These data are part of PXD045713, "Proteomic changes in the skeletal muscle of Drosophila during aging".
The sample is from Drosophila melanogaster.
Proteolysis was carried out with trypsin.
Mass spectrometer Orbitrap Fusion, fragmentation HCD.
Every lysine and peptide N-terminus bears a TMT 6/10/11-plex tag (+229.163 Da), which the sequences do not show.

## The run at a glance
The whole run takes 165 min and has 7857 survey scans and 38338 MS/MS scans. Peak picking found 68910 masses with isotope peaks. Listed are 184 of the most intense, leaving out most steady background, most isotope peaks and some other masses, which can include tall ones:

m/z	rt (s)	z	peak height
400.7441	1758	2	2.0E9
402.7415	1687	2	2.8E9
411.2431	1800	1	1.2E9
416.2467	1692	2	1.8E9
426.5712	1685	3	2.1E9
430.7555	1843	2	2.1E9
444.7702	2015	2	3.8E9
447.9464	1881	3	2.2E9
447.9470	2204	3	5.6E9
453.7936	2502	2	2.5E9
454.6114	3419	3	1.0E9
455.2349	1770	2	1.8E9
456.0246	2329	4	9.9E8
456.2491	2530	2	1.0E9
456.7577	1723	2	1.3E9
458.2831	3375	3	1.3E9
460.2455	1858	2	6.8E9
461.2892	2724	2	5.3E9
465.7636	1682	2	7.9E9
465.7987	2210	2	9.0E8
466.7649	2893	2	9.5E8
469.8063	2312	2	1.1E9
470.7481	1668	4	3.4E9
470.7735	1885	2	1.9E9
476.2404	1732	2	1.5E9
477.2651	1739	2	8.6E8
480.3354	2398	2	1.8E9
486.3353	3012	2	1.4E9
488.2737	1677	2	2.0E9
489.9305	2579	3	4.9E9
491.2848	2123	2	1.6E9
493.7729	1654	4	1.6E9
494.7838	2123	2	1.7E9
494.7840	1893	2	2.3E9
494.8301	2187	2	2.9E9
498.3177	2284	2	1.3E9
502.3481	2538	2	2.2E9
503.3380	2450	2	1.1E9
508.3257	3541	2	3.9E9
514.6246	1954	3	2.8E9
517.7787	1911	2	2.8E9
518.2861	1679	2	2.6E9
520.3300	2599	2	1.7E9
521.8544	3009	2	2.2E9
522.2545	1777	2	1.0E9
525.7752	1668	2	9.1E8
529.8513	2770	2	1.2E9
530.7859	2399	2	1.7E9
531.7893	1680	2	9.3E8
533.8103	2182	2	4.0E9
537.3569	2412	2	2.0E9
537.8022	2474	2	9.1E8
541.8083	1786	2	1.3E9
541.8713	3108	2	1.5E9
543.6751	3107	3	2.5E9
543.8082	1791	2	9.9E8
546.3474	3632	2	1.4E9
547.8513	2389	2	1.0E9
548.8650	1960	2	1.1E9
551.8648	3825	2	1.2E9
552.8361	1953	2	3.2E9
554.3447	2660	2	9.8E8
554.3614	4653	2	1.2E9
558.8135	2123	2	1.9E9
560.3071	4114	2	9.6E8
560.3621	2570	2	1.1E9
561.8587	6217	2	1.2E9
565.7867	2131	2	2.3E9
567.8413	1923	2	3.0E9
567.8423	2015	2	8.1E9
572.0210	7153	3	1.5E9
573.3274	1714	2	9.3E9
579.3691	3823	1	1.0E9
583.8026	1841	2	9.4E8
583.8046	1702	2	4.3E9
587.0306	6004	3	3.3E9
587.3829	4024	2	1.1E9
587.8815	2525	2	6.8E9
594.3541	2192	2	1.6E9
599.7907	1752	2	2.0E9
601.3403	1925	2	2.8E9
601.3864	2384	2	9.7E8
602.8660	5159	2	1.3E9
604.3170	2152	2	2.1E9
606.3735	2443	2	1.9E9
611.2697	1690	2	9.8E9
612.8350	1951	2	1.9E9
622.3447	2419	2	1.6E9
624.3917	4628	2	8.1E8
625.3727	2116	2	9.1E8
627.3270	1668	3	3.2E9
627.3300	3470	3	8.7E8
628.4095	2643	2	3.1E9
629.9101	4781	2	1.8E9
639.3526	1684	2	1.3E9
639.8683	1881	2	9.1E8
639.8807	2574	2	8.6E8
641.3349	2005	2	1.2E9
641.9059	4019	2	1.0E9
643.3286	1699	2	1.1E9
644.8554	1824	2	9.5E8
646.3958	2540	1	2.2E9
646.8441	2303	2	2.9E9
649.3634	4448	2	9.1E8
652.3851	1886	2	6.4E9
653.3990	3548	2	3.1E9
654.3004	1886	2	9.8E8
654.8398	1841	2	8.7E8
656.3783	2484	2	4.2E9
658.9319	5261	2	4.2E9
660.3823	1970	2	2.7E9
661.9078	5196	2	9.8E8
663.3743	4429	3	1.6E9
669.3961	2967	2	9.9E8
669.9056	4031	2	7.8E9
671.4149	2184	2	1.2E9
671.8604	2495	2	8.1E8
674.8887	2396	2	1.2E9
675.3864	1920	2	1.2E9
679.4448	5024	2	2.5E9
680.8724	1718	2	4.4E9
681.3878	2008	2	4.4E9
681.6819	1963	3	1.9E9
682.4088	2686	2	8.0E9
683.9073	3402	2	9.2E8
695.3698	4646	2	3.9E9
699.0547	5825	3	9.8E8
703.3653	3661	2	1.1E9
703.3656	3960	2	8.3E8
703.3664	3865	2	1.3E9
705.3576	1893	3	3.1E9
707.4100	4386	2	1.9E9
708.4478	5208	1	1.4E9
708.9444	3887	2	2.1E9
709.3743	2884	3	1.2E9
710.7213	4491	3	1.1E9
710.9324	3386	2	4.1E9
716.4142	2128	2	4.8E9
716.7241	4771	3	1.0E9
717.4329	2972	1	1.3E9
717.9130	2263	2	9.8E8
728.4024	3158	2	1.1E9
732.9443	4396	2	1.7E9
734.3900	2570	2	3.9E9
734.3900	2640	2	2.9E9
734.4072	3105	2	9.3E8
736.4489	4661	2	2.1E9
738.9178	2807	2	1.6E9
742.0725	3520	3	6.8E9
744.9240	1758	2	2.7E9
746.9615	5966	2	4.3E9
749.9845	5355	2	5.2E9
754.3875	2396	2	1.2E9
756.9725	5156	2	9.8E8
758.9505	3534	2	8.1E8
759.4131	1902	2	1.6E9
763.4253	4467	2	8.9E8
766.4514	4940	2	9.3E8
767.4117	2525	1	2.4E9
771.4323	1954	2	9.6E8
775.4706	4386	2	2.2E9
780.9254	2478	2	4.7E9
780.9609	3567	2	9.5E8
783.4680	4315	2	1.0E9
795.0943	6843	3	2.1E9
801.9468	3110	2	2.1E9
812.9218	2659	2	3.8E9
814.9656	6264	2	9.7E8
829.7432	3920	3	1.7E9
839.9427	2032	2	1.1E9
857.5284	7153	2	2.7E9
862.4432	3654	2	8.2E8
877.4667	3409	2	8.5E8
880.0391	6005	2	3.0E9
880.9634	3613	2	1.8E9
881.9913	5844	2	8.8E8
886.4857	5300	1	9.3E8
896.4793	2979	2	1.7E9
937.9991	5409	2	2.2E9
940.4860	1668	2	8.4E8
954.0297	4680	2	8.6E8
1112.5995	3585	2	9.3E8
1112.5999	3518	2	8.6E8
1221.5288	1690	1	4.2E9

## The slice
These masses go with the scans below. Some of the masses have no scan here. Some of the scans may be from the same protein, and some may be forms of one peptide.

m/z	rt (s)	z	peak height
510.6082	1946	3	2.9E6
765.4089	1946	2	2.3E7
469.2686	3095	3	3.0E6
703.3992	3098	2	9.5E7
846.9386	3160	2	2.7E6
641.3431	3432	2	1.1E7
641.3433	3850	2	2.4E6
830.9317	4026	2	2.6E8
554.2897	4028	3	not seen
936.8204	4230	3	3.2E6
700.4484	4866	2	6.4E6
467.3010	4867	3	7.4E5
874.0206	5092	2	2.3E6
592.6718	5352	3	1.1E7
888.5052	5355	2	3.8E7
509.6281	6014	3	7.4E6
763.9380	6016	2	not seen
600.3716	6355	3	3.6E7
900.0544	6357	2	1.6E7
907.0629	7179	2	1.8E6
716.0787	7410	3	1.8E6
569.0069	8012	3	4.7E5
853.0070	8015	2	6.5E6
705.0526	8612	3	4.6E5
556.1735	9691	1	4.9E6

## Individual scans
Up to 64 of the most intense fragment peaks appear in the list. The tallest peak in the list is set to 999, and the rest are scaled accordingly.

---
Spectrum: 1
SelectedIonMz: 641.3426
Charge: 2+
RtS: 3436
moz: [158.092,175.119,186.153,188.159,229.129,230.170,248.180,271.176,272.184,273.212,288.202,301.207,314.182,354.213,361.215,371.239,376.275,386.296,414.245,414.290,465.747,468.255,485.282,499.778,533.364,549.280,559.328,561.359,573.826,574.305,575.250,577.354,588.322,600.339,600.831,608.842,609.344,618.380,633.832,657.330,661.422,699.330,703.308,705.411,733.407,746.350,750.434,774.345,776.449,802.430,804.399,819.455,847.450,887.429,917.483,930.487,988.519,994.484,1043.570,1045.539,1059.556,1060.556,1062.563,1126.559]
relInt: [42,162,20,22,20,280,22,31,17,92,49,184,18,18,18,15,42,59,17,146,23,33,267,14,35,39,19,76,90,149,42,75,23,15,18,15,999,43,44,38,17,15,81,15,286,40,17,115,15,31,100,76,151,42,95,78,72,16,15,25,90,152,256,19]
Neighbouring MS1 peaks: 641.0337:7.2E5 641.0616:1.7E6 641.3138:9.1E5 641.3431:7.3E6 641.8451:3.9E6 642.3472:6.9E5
Fragment annotation: y1 (175.12), y2 (288.20), y4 (549.28), b1 (301.21), b2 (414.29), b3 (561.36), b4 (618.38), b5 (733.41), b6 (847.45), b7 (994.48), y1-NH3 (158.09), y2-NH3 (271.18), y3-CH4SO (371.24), y4-CH4SO (485.28), y6-CH4SO (657.33), y7-CH4SO (804.40), y8-CH4SO (917.48), b7-CH4SO (930.49), b8-CH4SO (1043.57), a1 (273.21), a2 (386.30), a3 (533.36), a5 (705.41), a6 (819.46), p-CH4SO²⁺ (609.34), tag ion (230.17)
Match: AIFGDNM[Oxidation]LR, high
Protein: Cytochrome P450 4g1 (Cyp4g1, Q9V3S0)

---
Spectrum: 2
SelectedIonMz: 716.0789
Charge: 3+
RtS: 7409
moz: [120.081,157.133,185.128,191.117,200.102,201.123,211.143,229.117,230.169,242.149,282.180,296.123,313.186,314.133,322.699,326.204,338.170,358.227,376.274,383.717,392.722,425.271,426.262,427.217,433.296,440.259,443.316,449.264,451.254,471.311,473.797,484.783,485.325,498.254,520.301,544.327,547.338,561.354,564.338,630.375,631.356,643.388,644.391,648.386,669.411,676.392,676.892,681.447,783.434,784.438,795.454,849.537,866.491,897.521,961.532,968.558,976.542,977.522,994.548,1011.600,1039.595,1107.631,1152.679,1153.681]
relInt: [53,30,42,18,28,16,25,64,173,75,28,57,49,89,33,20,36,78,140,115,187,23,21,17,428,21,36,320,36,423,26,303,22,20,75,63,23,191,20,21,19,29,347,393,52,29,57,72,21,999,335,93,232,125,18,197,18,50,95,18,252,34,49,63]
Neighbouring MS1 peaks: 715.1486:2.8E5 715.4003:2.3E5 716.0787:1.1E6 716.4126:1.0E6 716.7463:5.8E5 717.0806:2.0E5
Fragment annotation: y1 (376.27), y2 (433.30), y3 (561.35), y4 (648.39), y5 (795.45), y6 (866.49), y7 (994.55), y8 (1107.63), b2 (358.23), b3 (471.31), b5 (669.41), b6 (784.44), b7 (897.52), b8 (968.56), b9 (1039.60), b10 (1152.68), y3-NH3 (544.33), y4-H2O (630.38), y4-NH3 (631.36), y7-H2O (976.54), y7-NH3 (977.52), a3 (443.32), a9 (1011.60), int(AL-CO) (157.13), int(AL) (185.13), int(QA) (200.10), int(DL-CO) (201.12), int(LP) (211.14), int(DL) (229.12), int(LQ) (242.15), int(ALP) (282.18), int(PTD-H2O) (296.12), int(ALQ) (313.19), int(PTD) (314.13), int(LPTD) (427.22), int(PTDLA) (498.25), imm(F) (120.08), tag ion (230.17), b10 13C (1153.68)
Match: GALPTDLAALQAFSQGK, high
Protein: Kismet, isoform C (kis, B7Z002)

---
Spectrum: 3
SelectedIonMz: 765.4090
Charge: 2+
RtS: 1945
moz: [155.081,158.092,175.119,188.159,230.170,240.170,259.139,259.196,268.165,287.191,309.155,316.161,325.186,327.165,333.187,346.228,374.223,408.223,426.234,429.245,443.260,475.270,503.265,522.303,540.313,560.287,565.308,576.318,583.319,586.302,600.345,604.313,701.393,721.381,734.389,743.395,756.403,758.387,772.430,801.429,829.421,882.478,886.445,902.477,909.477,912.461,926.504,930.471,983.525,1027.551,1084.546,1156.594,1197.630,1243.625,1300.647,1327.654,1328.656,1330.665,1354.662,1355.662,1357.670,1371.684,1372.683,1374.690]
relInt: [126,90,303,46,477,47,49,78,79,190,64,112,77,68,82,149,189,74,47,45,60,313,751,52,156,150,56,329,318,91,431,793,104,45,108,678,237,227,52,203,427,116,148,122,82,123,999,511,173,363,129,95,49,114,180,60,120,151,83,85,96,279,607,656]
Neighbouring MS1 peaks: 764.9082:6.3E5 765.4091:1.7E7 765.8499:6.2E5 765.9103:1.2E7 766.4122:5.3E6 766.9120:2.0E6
Fragment annotation: y1 (175.12), y3 (333.19), y6 (600.35), y7 (701.39), y8 (772.43), y10 (926.50), y11 (1027.55), y12 (1156.59), y13 (1243.63), b1 (287.19), b2 (374.22), b3 (503.27), b4 (604.31), b6 (758.39), b7 (829.42), b8 (930.47), b10 (1084.55), b11 (1197.63), y1-NH3 (158.09), y2-NH3 (259.14), y3-NH3 (316.16), y4-NH3 (429.25), y6-NH3 (583.32), y10-NH3 (909.48), b4-H2O (586.30), b8-H2O (912.46), a1 (259.20), a2 (346.23), a3 (475.27), a4 (576.32), a7 (801.43), a8 (902.48), p-H2O²⁺ (756.40), int(PG) (155.08), int(PGL) (268.17), int(PGLG) (325.19), int(TPGA) (327.17), int(PGLGT) (426.23), tag ion (230.17)
Match: GSETPGATPGLGTR, high
Protein: Splicing factor 3B subunit 1 (Sf3b1, Q9VPR5)

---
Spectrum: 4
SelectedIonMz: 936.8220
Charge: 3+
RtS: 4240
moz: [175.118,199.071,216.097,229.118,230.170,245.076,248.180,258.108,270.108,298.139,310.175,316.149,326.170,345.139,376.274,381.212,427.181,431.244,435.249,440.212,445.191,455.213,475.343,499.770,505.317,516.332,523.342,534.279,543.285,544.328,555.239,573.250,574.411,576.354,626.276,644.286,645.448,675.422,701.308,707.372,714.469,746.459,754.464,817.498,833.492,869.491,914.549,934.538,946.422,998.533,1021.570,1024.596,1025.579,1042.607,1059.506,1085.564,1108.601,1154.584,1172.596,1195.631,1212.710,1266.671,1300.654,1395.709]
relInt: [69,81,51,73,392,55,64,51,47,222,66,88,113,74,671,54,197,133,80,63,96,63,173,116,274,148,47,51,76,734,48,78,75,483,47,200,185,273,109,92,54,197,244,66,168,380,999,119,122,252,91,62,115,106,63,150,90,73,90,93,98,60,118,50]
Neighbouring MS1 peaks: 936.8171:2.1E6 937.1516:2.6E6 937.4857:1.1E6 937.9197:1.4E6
Fragment annotation: y1 (376.27), y2 (505.32), y3 (576.35), y4 (675.42), y5 (746.46), y6 (833.49), y7 (934.54), y8 (1021.57), y9 (1108.60), y10 (1195.63), y11 (1266.67), y12 (1395.71), b2 (431.24), b3 (544.33), b5 (754.46), b6 (869.49), b7 (998.53), b8 (1085.56), b9 (1172.60), b10 (1300.65), b9-H2O (1154.58), a3 (516.33), int(SQ) (216.10), int(LD) (229.12), int(DE) (245.08), int(PLD) (326.17), int(LDES) (445.19), int(PLDE) (455.21), tag ion (230.17)
Match: SNLPLDESSQLEASSSTSAVAEK, high
Protein: Kismet, isoform C (kis, B7Z002)

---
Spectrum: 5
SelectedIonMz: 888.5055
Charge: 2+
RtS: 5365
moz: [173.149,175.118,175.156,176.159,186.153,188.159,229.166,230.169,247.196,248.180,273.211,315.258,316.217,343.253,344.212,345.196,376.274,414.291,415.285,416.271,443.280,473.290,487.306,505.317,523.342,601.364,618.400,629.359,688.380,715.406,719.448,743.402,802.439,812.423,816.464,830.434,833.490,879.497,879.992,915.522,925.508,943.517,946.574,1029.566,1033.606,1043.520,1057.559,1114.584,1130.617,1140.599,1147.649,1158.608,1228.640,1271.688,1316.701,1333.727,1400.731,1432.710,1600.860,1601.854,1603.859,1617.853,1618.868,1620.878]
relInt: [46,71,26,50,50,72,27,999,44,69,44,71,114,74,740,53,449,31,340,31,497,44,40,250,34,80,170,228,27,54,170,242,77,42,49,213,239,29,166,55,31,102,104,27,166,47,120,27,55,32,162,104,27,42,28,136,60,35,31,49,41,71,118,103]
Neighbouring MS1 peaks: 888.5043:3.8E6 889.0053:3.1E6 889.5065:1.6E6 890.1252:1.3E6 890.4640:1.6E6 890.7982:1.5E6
Fragment annotation: y1 (376.27), y2 (505.32), y3 (618.40), y4 (719.45), y5 (833.49), y6 (946.57), y7 (1033.61), y8 (1147.65), y9 (1333.73), b1 (344.21), b2 (443.28), b3 (629.36), b4 (743.40), b5 (830.43), b6 (943.52), b7 (1057.56), b8 (1158.61), b9 (1271.69), b10 (1400.73), y2-H2O (487.31), y5-NH3 (816.46), y8-NH3 (1130.62), y9-NH3 (1316.70), b5-H2O (812.42), b6-H2O (925.51), b8-H2O (1140.60), a1 (316.22), a2 (415.29), a3 (601.36), a4 (715.41), a5 (802.44), a6 (915.52), a7 (1029.57), p-H2O²⁺ (879.50), p-NH3²⁺ (879.99), tag ion (230.17)
Match: NVWNSLNTLEK, high
Protein: Putative fatty acyl-CoA reductase CG8306 (CG8306, Q960W6)

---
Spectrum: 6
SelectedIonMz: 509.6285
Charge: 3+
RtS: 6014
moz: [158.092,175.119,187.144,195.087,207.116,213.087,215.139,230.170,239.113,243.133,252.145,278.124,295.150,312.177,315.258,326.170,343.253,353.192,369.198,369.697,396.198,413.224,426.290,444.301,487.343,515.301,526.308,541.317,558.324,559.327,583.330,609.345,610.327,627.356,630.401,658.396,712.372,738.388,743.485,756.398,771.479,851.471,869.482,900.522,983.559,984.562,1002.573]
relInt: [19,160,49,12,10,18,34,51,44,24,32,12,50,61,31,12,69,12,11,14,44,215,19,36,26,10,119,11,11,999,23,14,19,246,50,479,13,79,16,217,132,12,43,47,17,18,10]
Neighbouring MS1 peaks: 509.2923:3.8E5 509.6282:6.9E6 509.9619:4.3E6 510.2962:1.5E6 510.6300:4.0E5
Fragment annotation: y1 (175.12), y2 (312.18), y3 (413.22), y3²⁺ (207.12), y4 (526.31), y5 (627.36), y6 (756.40), y7 (869.48), b1 (343.25), b2 (444.30), b3 (559.33), b4 (658.40), b5 (771.48), b6 (900.52), y1-NH3 (158.09), y2-NH3 (295.15), y3-NH3 (396.20), y5-H2O (609.35), y5-NH3 (610.33), y6-H2O (738.39), y6-H2O²⁺ (369.70), y7-H2O (851.47), b2-H2O (426.29), b3-H2O (541.32), b7-H2O (983.56), a1 (315.26), a4 (630.40), a5 (743.49), int(TI-CO) (187.14), int(TI) (215.14), int(TH) (239.11), int(LE) (243.13), tag ion (230.17), b7-H2O 13C (984.56)
Match: ITDVLETITHR, high
Protein: Zinc finger protein indra (indra, Q8IRH5)

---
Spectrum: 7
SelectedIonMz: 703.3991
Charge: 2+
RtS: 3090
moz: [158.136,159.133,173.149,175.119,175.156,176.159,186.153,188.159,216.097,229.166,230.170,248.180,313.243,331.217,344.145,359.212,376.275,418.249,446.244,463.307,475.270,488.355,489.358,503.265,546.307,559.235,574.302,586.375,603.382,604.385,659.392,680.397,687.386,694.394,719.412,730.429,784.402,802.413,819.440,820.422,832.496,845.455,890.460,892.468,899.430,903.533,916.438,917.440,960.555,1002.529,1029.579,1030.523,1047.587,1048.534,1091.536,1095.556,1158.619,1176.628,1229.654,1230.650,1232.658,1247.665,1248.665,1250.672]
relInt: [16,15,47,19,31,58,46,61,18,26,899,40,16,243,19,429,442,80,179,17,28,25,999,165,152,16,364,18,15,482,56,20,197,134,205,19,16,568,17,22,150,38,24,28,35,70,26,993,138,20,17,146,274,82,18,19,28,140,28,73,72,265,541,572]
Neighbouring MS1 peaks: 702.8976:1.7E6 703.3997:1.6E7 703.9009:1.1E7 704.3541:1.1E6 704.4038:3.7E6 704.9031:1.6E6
Fragment annotation: y1 (376.28), y2 (489.36), y3 (604.39), y4 (719.41), y5 (832.50), y6 (903.53), y7 (960.56), y8 (1047.59), b1 (359.21), b2 (446.24), b3 (503.27), b4 (574.30), b5 (687.39), b6 (802.41), b7 (917.44), b8 (1030.52), y3-H2O (586.38), y8-H2O (1029.58), b6-H2O (784.40), b7-H2O (899.43), a1 (331.22), a2 (418.25), a3 (475.27), a4 (546.31), a5 (659.39), a8 (1002.53), p-H2O²⁺ (694.39), int(SGA) (216.10), int(LDD) (344.15), tag ion (230.17)
Match: ESGALDDLK, high
Protein: MIP14196p (nrm-RA, D2NUE2)

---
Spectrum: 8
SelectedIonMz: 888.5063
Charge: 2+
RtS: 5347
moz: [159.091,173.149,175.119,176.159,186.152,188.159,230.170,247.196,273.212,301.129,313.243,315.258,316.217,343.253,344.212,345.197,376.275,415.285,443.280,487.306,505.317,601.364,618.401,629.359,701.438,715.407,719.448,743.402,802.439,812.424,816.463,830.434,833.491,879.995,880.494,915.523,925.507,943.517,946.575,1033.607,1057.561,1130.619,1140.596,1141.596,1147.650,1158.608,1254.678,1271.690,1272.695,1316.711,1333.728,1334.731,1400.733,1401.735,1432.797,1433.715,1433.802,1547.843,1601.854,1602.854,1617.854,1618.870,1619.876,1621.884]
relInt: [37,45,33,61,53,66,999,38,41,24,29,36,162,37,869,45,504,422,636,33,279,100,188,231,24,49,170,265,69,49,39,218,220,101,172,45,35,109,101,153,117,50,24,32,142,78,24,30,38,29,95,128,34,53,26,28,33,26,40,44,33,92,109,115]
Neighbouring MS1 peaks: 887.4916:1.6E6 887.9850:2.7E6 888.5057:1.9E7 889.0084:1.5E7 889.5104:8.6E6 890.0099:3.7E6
Same precursor as scan 5 and at about the same time. Shared peaks include scan 5's y2, y3, y4, y5, y6, y7, y8 and y9.
Fragment annotation: y1 (376.28), y2 (505.32), y3 (618.40), y4 (719.45), y5 (833.49), y6 (946.58), y7 (1033.61), y8 (1147.65), y9 (1333.73), y10 (1432.80), b1 (344.21), b2 (443.28), b3 (629.36), b4 (743.40), b5 (830.43), b6 (943.52), b7 (1057.56), b8 (1158.61), b9 (1271.69), b10 (1400.73), y2-H2O (487.31), y4-H2O (701.44), y5-NH3 (816.46), y8-NH3 (1130.62), y9-NH3 (1316.71), b5-H2O (812.42), b6-H2O (925.51), b8-H2O (1140.60), a1 (316.22), a2 (415.29), a3 (601.36), a4 (715.41), a5 (802.44), a6 (915.52), p-NH3²⁺ (880.00), int(WN) (301.13), imm(W) (159.09), tag ion (230.17), p-NH3²⁺ 13C (880.49), b8-H2O 13C (1141.60), b9 13C (1272.70), y9 13C (1334.73), b10 13C (1401.74), y10 13C (1433.80)
Match: NVWNSLNTLEK, high
Protein: Putative fatty acyl-CoA reductase CG8306 (CG8306, Q960W6)

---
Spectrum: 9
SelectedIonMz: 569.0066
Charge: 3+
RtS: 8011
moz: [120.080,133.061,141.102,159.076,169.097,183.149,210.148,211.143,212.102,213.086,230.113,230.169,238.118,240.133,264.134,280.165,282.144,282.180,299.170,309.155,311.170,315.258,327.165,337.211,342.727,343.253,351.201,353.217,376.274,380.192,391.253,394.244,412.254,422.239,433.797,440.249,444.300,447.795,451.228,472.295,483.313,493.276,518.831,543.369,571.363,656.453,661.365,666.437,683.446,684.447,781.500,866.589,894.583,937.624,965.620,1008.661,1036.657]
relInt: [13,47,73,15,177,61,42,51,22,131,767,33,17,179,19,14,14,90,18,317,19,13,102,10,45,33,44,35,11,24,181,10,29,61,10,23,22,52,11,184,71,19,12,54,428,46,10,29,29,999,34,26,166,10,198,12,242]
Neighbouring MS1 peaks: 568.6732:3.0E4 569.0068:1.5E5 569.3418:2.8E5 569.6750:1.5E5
Fragment annotation: y1 (133.06), y2 (230.11), b1 (343.25), b2 (472.30), b3 (571.36), b4 (684.45), b5 (781.50), b6 (894.58), b7 (965.62), b8 (1036.66), y2-H2O (212.10), y2-NH3 (213.09), b4-H2O (666.44), a1 (315.26), a2 (444.30), a3 (543.37), a4 (656.45), a6 (866.59), a7 (937.62), a8 (1008.66), int(AP-CO) (141.10), int(AS) (159.08), int(AP) (169.10), int(LP-CO) (183.15), int(LP) (211.14), int(AAP) (240.13), int(PLA) (282.18), int(AAPA) (311.17), int(PAAS) (327.17), int(PLAA) (353.22), int(PAASI) (440.25), tag ion (230.17)
Match: LEVLPLAAPAASIPN, high
Protein: GM02445p (Dmel\CG11679, Q9VXQ8)

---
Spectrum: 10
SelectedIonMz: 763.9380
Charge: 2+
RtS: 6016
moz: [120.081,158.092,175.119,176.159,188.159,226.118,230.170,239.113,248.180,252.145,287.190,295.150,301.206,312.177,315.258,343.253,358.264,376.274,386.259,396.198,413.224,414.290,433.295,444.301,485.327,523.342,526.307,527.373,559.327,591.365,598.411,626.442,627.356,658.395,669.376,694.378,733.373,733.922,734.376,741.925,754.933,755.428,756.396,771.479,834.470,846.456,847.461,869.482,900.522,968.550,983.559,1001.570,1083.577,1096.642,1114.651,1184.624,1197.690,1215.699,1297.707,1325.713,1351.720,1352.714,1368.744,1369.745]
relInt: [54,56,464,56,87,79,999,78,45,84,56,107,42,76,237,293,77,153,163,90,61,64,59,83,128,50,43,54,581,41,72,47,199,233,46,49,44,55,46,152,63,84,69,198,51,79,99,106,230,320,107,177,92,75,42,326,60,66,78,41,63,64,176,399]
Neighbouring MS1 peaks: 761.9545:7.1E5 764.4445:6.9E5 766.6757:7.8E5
Same neutral mass as scan 6, in a different charge state and at about the same time. The peaks in common include that scan's b6, y1, y2, y3, y4, y5, y6 and y7.
Fragment annotation: y1 (175.12), y2 (312.18), y3 (413.22), y4 (526.31), y5 (627.36), y6 (756.40), y7 (869.48), y8 (968.55), y9 (1083.58), y10 (1184.62), b1 (343.25), b2 (444.30), b3 (559.33), b4 (658.40), b5 (771.48), b6 (900.52), b7 (1001.57), b8 (1114.65), b9 (1215.70), y1-NH3 (158.09), y2-NH3 (295.15), y3-NH3 (396.20), b7-H2O (983.56), b8-H2O (1096.64), b9-H2O (1197.69), a1 (315.26), p-H2O²⁺ (754.93), p-NH3²⁺ (755.43), int(TH) (239.11), tag ion (230.17)
Match: ITDVLETITHR, high
Protein: Zinc finger protein indra (indra, Q8IRH5)

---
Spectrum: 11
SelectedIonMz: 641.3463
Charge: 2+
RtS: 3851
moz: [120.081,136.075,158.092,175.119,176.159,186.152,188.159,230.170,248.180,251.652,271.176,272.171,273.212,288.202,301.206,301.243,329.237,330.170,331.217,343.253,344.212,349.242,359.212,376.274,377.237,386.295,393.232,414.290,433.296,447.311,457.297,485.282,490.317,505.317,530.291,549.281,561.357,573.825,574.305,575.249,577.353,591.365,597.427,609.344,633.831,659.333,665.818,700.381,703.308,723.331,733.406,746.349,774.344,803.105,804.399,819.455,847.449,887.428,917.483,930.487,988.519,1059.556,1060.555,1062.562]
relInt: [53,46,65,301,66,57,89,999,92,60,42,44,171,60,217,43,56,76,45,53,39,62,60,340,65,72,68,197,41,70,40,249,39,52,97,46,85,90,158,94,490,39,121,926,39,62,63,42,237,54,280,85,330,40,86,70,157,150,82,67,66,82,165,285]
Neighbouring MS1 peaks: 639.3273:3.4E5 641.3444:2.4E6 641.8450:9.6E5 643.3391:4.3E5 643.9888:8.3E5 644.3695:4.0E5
Same precursor as scan 1, but 7 min later. Shared peaks include scan 1's b1, b2, b3, b5, b6, y1, y2 and y4.
Fragment annotation: y1 (175.12), y2 (288.20), y4 (549.28), b1 (301.21), b2 (414.29), b3 (561.36), b5 (733.41), b6 (847.45), y1-NH3 (158.09), y2-NH3 (271.18), y4-CH4SO (485.28), y7-CH4SO (804.40), y8-CH4SO (917.48), b7-CH4SO (930.49), a1 (273.21), a2 (386.30), a6 (819.46), p-CH4SO²⁺ (609.34), imm(F) (120.08), tag ion (230.17)
Match: AIFGDNM[Oxidation]LR, high
Protein: Cytochrome P450 4g1 (Cyp4g1, Q9V3S0)

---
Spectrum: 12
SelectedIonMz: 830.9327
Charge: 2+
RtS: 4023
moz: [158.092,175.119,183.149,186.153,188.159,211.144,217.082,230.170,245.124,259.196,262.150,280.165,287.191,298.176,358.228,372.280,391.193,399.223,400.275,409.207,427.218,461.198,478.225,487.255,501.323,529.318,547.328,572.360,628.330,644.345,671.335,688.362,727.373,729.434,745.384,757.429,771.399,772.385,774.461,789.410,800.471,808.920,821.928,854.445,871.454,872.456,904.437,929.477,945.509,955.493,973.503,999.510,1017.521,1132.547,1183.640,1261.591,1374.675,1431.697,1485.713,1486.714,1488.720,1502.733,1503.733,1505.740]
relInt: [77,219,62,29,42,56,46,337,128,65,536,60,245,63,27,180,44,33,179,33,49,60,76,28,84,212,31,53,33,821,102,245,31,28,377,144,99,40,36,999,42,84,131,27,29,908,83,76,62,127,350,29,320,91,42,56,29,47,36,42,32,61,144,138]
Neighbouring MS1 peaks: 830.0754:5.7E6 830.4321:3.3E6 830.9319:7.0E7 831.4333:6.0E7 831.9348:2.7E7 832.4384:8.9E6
Fragment annotation: y1 (175.12), y2 (262.15), y3 (391.19), y4 (478.23), y6 (688.36), y7 (789.41), y8 (904.44), y9 (1017.52), y10 (1132.55), y11 (1261.59), y12 (1374.68), b1 (287.19), b2 (400.28), b3 (529.32), b4 (644.35), b5 (757.43), b6 (872.46), b7 (973.50), b9 (1183.64), y1-NH3 (158.09), y2-NH3 (245.12), y4-NH3 (461.20), y6-NH3 (671.34), y7-H2O (771.40), y7-NH3 (772.39), y9-H2O (999.51), b6-H2O (854.45), b7-H2O (955.49), a1 (259.20), a2 (372.28), a3 (501.32), a5 (729.43), a7 (945.51), p-H2O²⁺ (821.93), int(PL-CO) (183.15), int(PL) (211.14), int(DT) (217.08), int(PLS-H2O) (280.17), int(PLS) (298.18), int(TPLS) (399.22), int(LDTP) (427.22), tag ion (230.17)
Match: GLEDLDTPLSESR, high
Protein: Aspartyl beta-hydroxylase, isoform L (Asph, A0A0B4KFS5)

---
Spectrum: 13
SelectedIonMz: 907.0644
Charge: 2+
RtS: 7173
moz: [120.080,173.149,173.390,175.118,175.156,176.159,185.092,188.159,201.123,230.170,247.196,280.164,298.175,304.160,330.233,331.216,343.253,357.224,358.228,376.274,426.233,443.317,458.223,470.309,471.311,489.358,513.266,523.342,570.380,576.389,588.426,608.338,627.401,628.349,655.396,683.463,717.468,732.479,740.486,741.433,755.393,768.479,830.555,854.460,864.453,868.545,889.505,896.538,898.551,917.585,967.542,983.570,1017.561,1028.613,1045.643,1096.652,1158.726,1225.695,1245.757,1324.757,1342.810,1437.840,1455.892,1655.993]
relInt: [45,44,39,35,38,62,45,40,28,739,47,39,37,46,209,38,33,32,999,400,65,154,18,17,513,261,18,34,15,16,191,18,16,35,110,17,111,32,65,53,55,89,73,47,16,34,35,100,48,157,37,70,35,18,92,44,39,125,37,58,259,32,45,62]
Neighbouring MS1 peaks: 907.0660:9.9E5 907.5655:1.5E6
Fragment annotation: y1 (376.27), y2 (489.36), y3 (588.43), y4 (717.47), y5 (830.56), y6 (917.59), y7 (1045.64), y8 (1158.73), y9 (1245.76), y10 (1342.81), y11 (1455.89), b1 (358.23), b2 (471.31), b4 (655.40), b5 (768.48), b6 (896.54), b7 (983.57), b8 (1096.65), b9 (1225.70), b10 (1324.76), b11 (1437.84), y7-NH3 (1028.61), a1 (330.23), a2 (443.32), a4 (627.40), a5 (740.49), a6 (868.55), p-NH3²⁺ (898.55), int(PS) (185.09), int(SL) (201.12), int(LPS-H2O) (280.16), int(LPS) (298.18), int(PSLQ) (426.23), int(QSLE) (458.22), int(PSLQS) (513.27), tag ion (230.17)
Match: QLPSLQSLEVLK, high
Protein: Protein flightless-1 (fliI, Q24020)

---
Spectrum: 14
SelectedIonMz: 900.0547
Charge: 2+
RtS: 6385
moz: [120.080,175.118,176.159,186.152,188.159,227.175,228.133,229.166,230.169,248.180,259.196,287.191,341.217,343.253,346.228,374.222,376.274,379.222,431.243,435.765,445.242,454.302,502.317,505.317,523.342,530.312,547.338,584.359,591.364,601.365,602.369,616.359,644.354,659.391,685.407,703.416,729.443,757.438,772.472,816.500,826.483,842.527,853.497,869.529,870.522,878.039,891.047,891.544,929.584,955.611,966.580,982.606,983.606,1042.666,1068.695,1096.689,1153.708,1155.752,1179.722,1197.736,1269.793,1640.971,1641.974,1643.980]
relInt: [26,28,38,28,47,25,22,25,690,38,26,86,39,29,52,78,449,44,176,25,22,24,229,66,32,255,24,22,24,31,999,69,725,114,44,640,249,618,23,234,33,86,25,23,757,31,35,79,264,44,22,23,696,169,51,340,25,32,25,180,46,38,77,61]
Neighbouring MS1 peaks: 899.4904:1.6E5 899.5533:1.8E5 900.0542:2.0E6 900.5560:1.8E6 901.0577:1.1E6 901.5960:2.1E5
Fragment annotation: y1 (376.27), y2 (505.32), y3 (602.37), y4 (703.42), y5 (816.50), y6 (929.58), y7 (1042.67), y8 (1155.75), y9 (1269.79), b1 (287.19), b2 (374.22), b3 (431.24), b4 (530.31), b5 (644.35), b6 (757.44), b7 (870.52), b8 (983.61), b9 (1096.69), b10 (1197.74), y3-H2O (584.36), y4-H2O (685.41), b7-NH3 (853.50), b8-NH3 (966.58), b10-H2O (1179.72), a1 (259.20), a2 (346.23), a4 (502.32), a5 (616.36), a6 (729.44), a7 (842.53), a8 (955.61), a9 (1068.70), p-H2O²⁺ (891.05), p-NH3²⁺ (891.54), int(IL) (227.18), int(NI) (228.13), int(NIL) (341.22), int(NILL) (454.30), tag ion (230.17)
Match: GSGVNILLITPEK, high
Protein: Mitochondrial glutamate carrier 2 (GC1, Q9VGF7)

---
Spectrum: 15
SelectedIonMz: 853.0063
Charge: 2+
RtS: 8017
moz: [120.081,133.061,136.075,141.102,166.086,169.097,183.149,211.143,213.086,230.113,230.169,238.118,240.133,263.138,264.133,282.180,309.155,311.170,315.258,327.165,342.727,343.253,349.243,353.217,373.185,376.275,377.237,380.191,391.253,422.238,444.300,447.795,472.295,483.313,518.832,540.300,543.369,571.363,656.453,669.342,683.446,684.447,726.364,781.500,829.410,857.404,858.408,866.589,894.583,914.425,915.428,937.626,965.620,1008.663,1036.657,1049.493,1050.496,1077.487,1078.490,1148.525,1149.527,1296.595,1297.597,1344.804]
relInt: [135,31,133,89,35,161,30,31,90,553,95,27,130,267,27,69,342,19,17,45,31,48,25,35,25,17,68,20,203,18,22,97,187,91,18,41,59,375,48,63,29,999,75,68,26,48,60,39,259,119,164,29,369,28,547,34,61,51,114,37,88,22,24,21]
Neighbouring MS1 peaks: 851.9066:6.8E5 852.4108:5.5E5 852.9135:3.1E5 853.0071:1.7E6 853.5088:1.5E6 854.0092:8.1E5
Same neutral mass as scan 9, at another charge and at about the same time. Shared peaks include scan 9's b3, b4, b5, b6, b7, b8, y1 and y2.
Fragment annotation: y1 (133.06), y2 (230.11), b1 (343.25), b2 (472.30), b3 (571.36), b4 (684.45), b5 (781.50), b6 (894.58), b7 (965.62), b8 (1036.66), y2-NH3 (213.09), b12-H2O (1344.80), a1 (315.26), a2 (444.30), a3 (543.37), a4 (656.45), a6 (866.59), a7 (937.63), a8 (1008.66), int(AP-CO) (141.10), int(AP) (169.10), int(LP-CO) (183.15), int(LP) (211.14), int(AAP) (240.13), int(PLA) (282.18), int(AAPA) (311.17), int(PAAS) (327.17), int(PLAA) (353.22), tag ion (230.17)
Match: LEVLPLAAPAASIPN, high
Protein: GM02445p (Dmel\CG11679, Q9VXQ8)

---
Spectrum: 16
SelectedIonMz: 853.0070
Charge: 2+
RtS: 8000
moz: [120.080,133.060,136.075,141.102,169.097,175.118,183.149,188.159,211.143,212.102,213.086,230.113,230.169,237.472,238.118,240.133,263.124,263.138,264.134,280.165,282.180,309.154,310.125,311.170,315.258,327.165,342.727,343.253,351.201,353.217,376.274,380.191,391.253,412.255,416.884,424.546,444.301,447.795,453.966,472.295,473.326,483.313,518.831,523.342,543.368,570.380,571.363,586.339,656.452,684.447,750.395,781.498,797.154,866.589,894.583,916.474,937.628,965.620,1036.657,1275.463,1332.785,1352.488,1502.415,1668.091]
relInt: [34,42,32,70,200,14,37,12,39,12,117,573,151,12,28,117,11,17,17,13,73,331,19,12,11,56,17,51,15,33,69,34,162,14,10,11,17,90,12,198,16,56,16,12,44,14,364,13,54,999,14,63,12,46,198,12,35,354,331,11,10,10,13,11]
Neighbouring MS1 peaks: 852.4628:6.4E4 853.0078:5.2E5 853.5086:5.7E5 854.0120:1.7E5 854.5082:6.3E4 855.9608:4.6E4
Same precursor as scan 15 and at about the same time. Recurring here: scan 15's b3, b4, b5, b6, b7, b8, y1 and y2.
Fragment annotation: y1 (133.06), y2 (230.11), b1 (343.25), b2 (472.30), b3 (571.36), b4 (684.45), b5 (781.50), b6 (894.58), b7 (965.62), b8 (1036.66), y2-H2O (212.10), y2-NH3 (213.09), a1 (315.26), a2 (444.30), a3 (543.37), a4 (656.45), a6 (866.59), a7 (937.63), int(AP-CO) (141.10), int(AP) (169.10), int(LP-CO) (183.15), int(LP) (211.14), int(AAP) (240.13), int(PLA) (282.18), int(AAPA) (311.17), int(PAAS) (327.17), int(PLAA) (353.22), tag ion (230.17)
Match: LEVLPLAAPAASIPN, high
Protein: GM02445p (Dmel\CG11679, Q9VXQ8)

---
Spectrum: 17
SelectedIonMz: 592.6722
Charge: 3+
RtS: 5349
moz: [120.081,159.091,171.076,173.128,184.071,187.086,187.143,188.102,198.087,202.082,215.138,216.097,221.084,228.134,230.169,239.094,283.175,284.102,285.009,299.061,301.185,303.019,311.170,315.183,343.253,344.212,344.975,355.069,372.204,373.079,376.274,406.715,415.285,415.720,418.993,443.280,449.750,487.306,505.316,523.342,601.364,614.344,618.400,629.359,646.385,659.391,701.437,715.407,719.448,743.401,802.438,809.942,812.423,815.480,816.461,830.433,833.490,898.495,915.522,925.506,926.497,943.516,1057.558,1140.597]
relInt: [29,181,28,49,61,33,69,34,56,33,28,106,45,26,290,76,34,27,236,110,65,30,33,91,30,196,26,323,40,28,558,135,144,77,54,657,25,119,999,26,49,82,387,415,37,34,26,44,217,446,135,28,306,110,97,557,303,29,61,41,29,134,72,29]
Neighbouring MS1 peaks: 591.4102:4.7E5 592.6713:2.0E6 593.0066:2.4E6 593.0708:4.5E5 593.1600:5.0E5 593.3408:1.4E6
The same neutral mass as scan 5, at another charge and at about the same time. Shared peaks include scan 5's b5, b6, b7, y1, y2, y3, y4 and y5.
Fragment annotation: y1 (376.27), y2 (505.32), y3 (618.40), y4 (719.45), y5 (833.49), b1 (344.21), b2 (443.28), b3 (629.36), b4 (743.40), b5 (830.43), b6 (943.52), b7 (1057.56), y2-H2O (487.31), y4-H2O (701.44), y5-H2O (815.48), y5-NH3 (816.46), b5-H2O (812.42), b6-H2O (925.51), b6-NH3 (926.50), b8-H2O (1140.60), a2 (415.29), a3 (601.36), a4 (715.41), a5 (802.44), a6 (915.52), int(NS-H2O) (184.07), int(TL-CO) (187.14), int(NT-CO) (188.10), int(NT-H2O) (198.09), int(NS) (202.08), int(TL) (215.14), int(NT) (216.10), int(LN) (228.13), imm(W) (159.09), tag ion (230.17)
Match: NVWNSLNTLEK, high
Protein: Putative fatty acyl-CoA reductase CG8306 (CG8306, Q960W6)

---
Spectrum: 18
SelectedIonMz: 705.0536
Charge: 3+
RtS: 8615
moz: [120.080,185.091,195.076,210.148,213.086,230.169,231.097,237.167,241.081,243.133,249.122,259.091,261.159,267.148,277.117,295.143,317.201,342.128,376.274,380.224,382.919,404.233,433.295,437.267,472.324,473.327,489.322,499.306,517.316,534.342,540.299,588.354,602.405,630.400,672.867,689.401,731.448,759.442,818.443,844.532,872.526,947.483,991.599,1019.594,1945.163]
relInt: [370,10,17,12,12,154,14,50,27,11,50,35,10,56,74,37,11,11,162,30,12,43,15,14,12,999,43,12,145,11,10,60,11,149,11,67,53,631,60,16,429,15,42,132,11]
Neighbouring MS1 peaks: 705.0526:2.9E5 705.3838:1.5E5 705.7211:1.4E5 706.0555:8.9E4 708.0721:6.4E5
Fragment annotation: y1 (376.27), y2 (473.33), y2²⁺ (237.17), y3 (588.35), y4 (689.40), y5 (818.44), y6 (947.48), b1 (317.20), b2 (404.23), b3 (517.32), b4 (630.40), b5 (759.44), b6 (872.53), b7 (1019.59), b3-H2O (499.31), a3 (489.32), a4 (602.41), a5 (731.45), a6 (844.53), a7 (991.60), int(DP-CO) (185.09), int(DP) (213.09), int(ET) (231.10), int(EE-H2O) (241.08), int(LE) (243.13), int(FE-CO) (249.12), int(EE) (259.09), int(LF) (261.16), int(FF-CO) (267.15), int(FE) (277.12), int(FF) (295.14), imm(F) (120.08), tag ion (230.17)
Match: SSLLELFFEETDPK, high
Protein: Thioredoxin domain-containing protein 17 (EG:140G11.5, Q9U1K7)

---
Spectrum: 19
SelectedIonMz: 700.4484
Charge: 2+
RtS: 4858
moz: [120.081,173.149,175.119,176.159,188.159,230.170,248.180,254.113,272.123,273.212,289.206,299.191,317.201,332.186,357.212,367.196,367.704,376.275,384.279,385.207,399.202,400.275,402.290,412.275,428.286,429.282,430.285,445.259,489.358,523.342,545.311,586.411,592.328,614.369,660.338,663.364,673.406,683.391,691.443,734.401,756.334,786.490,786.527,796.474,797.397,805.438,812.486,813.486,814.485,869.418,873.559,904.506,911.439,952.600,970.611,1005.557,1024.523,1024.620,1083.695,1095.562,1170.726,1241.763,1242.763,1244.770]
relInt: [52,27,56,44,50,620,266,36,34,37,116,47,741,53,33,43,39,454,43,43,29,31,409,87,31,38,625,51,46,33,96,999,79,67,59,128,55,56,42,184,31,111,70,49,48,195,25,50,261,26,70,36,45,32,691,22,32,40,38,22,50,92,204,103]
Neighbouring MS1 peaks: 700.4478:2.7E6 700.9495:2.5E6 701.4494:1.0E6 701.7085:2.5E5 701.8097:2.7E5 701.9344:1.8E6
Fragment annotation: y1 (376.28), y2 (489.36), y3 (586.41), y5 (786.53), y6 (873.56), y7 (970.61), y8 (1083.70), b1 (317.20), b2 (430.29), b4 (614.37), b6 (814.49), b8 (1024.62), y7-H2O (952.60), b2-H2O (412.28), b5-H2O (683.39), b6-H2O (796.47), a1 (289.21), a2 (402.29), a6 (786.49), p-H2O²⁺ (691.44), int(PSS-H2O) (254.11), int(PSS) (272.12), int(IPSS) (385.21), tag ion (230.17)
Match: SIPSSLPIK, high
Protein: Zinc finger protein indra (indra, Q8IRH5)

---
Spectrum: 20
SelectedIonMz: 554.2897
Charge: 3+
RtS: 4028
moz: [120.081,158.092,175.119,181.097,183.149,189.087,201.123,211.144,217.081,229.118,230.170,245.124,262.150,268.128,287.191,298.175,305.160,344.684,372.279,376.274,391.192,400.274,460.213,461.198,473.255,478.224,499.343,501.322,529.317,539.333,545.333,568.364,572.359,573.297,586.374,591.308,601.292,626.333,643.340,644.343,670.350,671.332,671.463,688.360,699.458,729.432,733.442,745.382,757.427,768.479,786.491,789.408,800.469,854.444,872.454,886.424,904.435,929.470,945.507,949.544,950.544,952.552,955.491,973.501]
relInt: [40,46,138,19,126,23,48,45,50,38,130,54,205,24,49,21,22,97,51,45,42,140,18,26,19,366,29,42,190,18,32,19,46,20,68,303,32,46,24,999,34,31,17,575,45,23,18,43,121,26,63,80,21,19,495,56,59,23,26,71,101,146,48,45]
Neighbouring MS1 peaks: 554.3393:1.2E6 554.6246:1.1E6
The same neutral mass as scan 12, in a different charge state and at about the same time. Shared peaks include scan 12's b7, y1, y2, y3, y4, y6, y7 and y8.
Fragment annotation: y1 (175.12), y2 (262.15), y3 (391.19), y4 (478.22), y5 (591.31), y6 (688.36), y6²⁺ (344.68), y7 (789.41), y8 (904.44), b1 (287.19), b2 (400.27), b3 (529.32), b4 (644.34), b5 (757.43), b6 (872.45), b7 (973.50), y1-NH3 (158.09), y2-NH3 (245.12), y4-H2O (460.21), y4-NH3 (461.20), y5-H2O (573.30), y6-H2O (670.35), y6-NH3 (671.33), y8-H2O (886.42), b4-H2O (626.33), b6-H2O (854.44), b7-H2O (955.49), a2 (372.28), a3 (501.32), a5 (729.43), a7 (945.51), int(PL-CO) (183.15), int(DT-CO) (189.09), int(LS) (201.12), int(PL) (211.14), int(DT) (217.08), int(DL) (229.12), int(PLS) (298.18), tag ion (230.17)
Match: GLEDLDTPLSESR, high
Protein: Aspartyl beta-hydroxylase, isoform L (Asph, A0A0B4KFS5)

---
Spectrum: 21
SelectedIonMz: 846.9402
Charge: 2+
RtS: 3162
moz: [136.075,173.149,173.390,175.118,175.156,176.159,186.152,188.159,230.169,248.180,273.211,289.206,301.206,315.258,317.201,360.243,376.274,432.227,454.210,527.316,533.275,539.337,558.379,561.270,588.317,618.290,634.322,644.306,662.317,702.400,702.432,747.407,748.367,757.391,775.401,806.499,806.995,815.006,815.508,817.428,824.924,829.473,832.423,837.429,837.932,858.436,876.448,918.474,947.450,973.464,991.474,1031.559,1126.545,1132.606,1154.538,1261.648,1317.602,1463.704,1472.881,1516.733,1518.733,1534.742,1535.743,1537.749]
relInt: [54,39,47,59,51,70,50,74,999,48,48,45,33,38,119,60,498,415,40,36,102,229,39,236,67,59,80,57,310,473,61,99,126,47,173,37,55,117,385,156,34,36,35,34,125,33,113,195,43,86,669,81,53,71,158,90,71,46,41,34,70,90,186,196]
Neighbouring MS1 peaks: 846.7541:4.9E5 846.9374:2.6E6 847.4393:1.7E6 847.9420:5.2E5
Fragment annotation: y1 (376.27), y2 (539.34), y3 (702.40), y4 (817.43), y5 (918.47), y6 (1031.56), y7 (1132.61), y8 (1261.65), b1 (317.20), b2 (432.23), b3 (561.27), b4 (662.32), b5 (775.40), b6 (876.45), b7 (991.47), b8 (1154.54), b9 (1317.60), b4-H2O (644.31), b5-H2O (757.39), b6-H2O (858.44), b7-H2O (973.46), a1 (289.21), a3 (533.28), a4 (634.32), a5 (747.41), a8 (1126.55), p-H2O²⁺ (837.93), imm(Y) (136.08), tag ion (230.17)
Match: SDETLTDYYK, high
Protein: Kismet, isoform C (kis, B7Z002)

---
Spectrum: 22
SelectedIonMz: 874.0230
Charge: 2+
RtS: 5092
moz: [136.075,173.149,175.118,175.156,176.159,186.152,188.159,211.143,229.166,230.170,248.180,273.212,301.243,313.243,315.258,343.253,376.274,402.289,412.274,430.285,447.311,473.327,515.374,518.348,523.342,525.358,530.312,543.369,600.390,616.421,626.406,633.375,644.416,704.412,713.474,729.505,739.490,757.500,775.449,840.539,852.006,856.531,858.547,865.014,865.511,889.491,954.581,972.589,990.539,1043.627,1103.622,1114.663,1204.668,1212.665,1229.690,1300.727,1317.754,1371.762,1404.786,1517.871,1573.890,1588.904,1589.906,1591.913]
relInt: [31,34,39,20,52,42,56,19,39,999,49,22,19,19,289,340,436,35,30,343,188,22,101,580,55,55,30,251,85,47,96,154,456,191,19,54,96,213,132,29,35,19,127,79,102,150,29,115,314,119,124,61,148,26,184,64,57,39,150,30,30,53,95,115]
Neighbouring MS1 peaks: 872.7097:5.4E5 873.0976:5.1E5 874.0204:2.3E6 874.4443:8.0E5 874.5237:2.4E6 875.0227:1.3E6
Fragment annotation: y1 (376.27), y2 (447.31), y3 (518.35), y4 (633.38), y5 (704.41), y6 (775.45), y7 (889.49), y8 (990.54), y9 (1103.62), y10 (1204.67), y11 (1317.75), y12 (1404.79), b1 (343.25), b2 (430.29), b3 (543.37), b4 (644.42), b5 (757.50), b6 (858.55), b7 (972.59), b8 (1043.63), b9 (1114.66), b10 (1229.69), b11 (1300.73), b12 (1371.76), b2-H2O (412.27), b3-H2O (525.36), b4-H2O (626.41), b5-H2O (739.49), b6-H2O (840.54), b7-H2O (954.58), b10-NH3 (1212.67), a1 (315.26), a2 (402.29), a3 (515.37), a4 (616.42), a5 (729.51), p-H2O²⁺ (865.01), p-NH3²⁺ (865.51), tag ion (230.17)
Match: ISLTITNAADAAK, high
Protein: Kismet, isoform C (kis, B7Z002)

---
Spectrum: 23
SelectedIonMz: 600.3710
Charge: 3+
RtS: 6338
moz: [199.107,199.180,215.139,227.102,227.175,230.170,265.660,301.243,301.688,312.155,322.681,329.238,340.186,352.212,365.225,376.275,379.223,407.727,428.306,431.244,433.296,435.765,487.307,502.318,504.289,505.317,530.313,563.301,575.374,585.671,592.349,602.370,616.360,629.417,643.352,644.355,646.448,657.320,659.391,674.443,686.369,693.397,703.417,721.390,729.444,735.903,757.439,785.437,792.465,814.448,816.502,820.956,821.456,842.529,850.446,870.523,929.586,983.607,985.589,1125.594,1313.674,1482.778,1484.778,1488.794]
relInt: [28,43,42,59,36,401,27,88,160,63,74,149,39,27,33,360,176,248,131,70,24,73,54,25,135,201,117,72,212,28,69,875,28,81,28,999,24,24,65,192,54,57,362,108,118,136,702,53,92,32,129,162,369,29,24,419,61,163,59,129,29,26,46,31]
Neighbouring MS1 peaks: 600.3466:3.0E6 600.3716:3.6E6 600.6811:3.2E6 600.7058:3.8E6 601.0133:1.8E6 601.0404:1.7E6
The same neutral mass as scan 14, at another charge. Recurring here: that scan's b7, b8, y1, y2, y3, y4, y5 and y6.
Fragment annotation: y1 (376.28), y2 (505.32), y3 (602.37), y3²⁺ (301.69), y4 (703.42), y4²⁺ (352.21), y5 (816.50), y6 (929.59), b3 (431.24), b4 (530.31), b5 (644.36), b6 (757.44), b7 (870.52), b8 (983.61), y2-H2O (487.31), a4 (502.32), a5 (616.36), a6 (729.44), a7 (842.53), int(TP) (199.11), int(IL-CO) (199.18), int(IT) (215.14), int(PE) (227.10), int(IL) (227.18), tag ion (230.17)
Match: GSGVNILLITPEK, high
Protein: Mitochondrial glutamate carrier 2 (GC1, Q9VGF7)

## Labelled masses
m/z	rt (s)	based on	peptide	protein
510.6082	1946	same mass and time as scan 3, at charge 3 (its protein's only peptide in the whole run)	GSETPGATPGLGTR	Sf3b1 (rests on one peptide)
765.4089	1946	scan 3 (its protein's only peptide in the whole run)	GSETPGATPGLGTR	Sf3b1 (rests on one peptide)
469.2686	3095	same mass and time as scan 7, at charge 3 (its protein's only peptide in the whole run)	ESGALDDLK	nrm-RA (rests on one peptide)
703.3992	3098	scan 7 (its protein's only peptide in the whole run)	ESGALDDLK	nrm-RA (rests on one peptide)
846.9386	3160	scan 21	SDETLTDYYK	kis
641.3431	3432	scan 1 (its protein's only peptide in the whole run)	AIFGDNM[Oxidation]LR	Cyp4g1 (rests on one peptide)
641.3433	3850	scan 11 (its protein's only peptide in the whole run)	AIFGDNM[Oxidation]LR	Cyp4g1 (rests on one peptide)
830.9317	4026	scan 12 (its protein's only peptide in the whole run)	GLEDLDTPLSESR	Asph (rests on one peptide)
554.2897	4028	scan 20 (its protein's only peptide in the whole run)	GLEDLDTPLSESR	Asph (rests on one peptide)
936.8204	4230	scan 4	SNLPLDESSQLEASSSTSAVAEK	kis
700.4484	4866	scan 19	SIPSSLPIK	indra
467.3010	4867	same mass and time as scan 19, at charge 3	SIPSSLPIK	indra
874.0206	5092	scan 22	ISLTITNAADAAK	kis
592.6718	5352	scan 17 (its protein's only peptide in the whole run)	NVWNSLNTLEK	CG8306 (rests on one peptide)
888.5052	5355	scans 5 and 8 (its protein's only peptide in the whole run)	NVWNSLNTLEK	CG8306 (rests on one peptide)
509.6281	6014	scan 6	ITDVLETITHR	indra
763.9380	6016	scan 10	ITDVLETITHR	indra
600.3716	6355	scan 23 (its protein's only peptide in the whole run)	GSGVNILLITPEK	GC1 (rests on one peptide)
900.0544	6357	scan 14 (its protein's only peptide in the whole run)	GSGVNILLITPEK	GC1 (rests on one peptide)
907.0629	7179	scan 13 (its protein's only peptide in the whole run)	QLPSLQSLEVLK	fliI (rests on one peptide)
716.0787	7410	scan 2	GALPTDLAALQAFSQGK	kis
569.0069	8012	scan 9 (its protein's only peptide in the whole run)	LEVLPLAAPAASIPN	GM02445p (Q9VXQ8) (rests on one peptide)
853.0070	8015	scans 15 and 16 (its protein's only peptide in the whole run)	LEVLPLAAPAASIPN	GM02445p (Q9VXQ8) (rests on one peptide)
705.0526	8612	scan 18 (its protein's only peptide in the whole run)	SSLLELFFEETDPK	EG:140G11.5 (rests on one peptide)
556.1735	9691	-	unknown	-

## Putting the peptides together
- Scans 2, 4, 21 and 22: 4 peptides of Kismet, isoform C (kis, B7Z002). These scans cover residues 1593-1615, 3489-3498, 5081-5097 and 5377-5389 of its 5517 residues.
- Scans 6, 10 and 19: 2 peptides of Zinc finger protein indra (indra, Q8IRH5). These scans cover residues 43-62 of its 733 residues.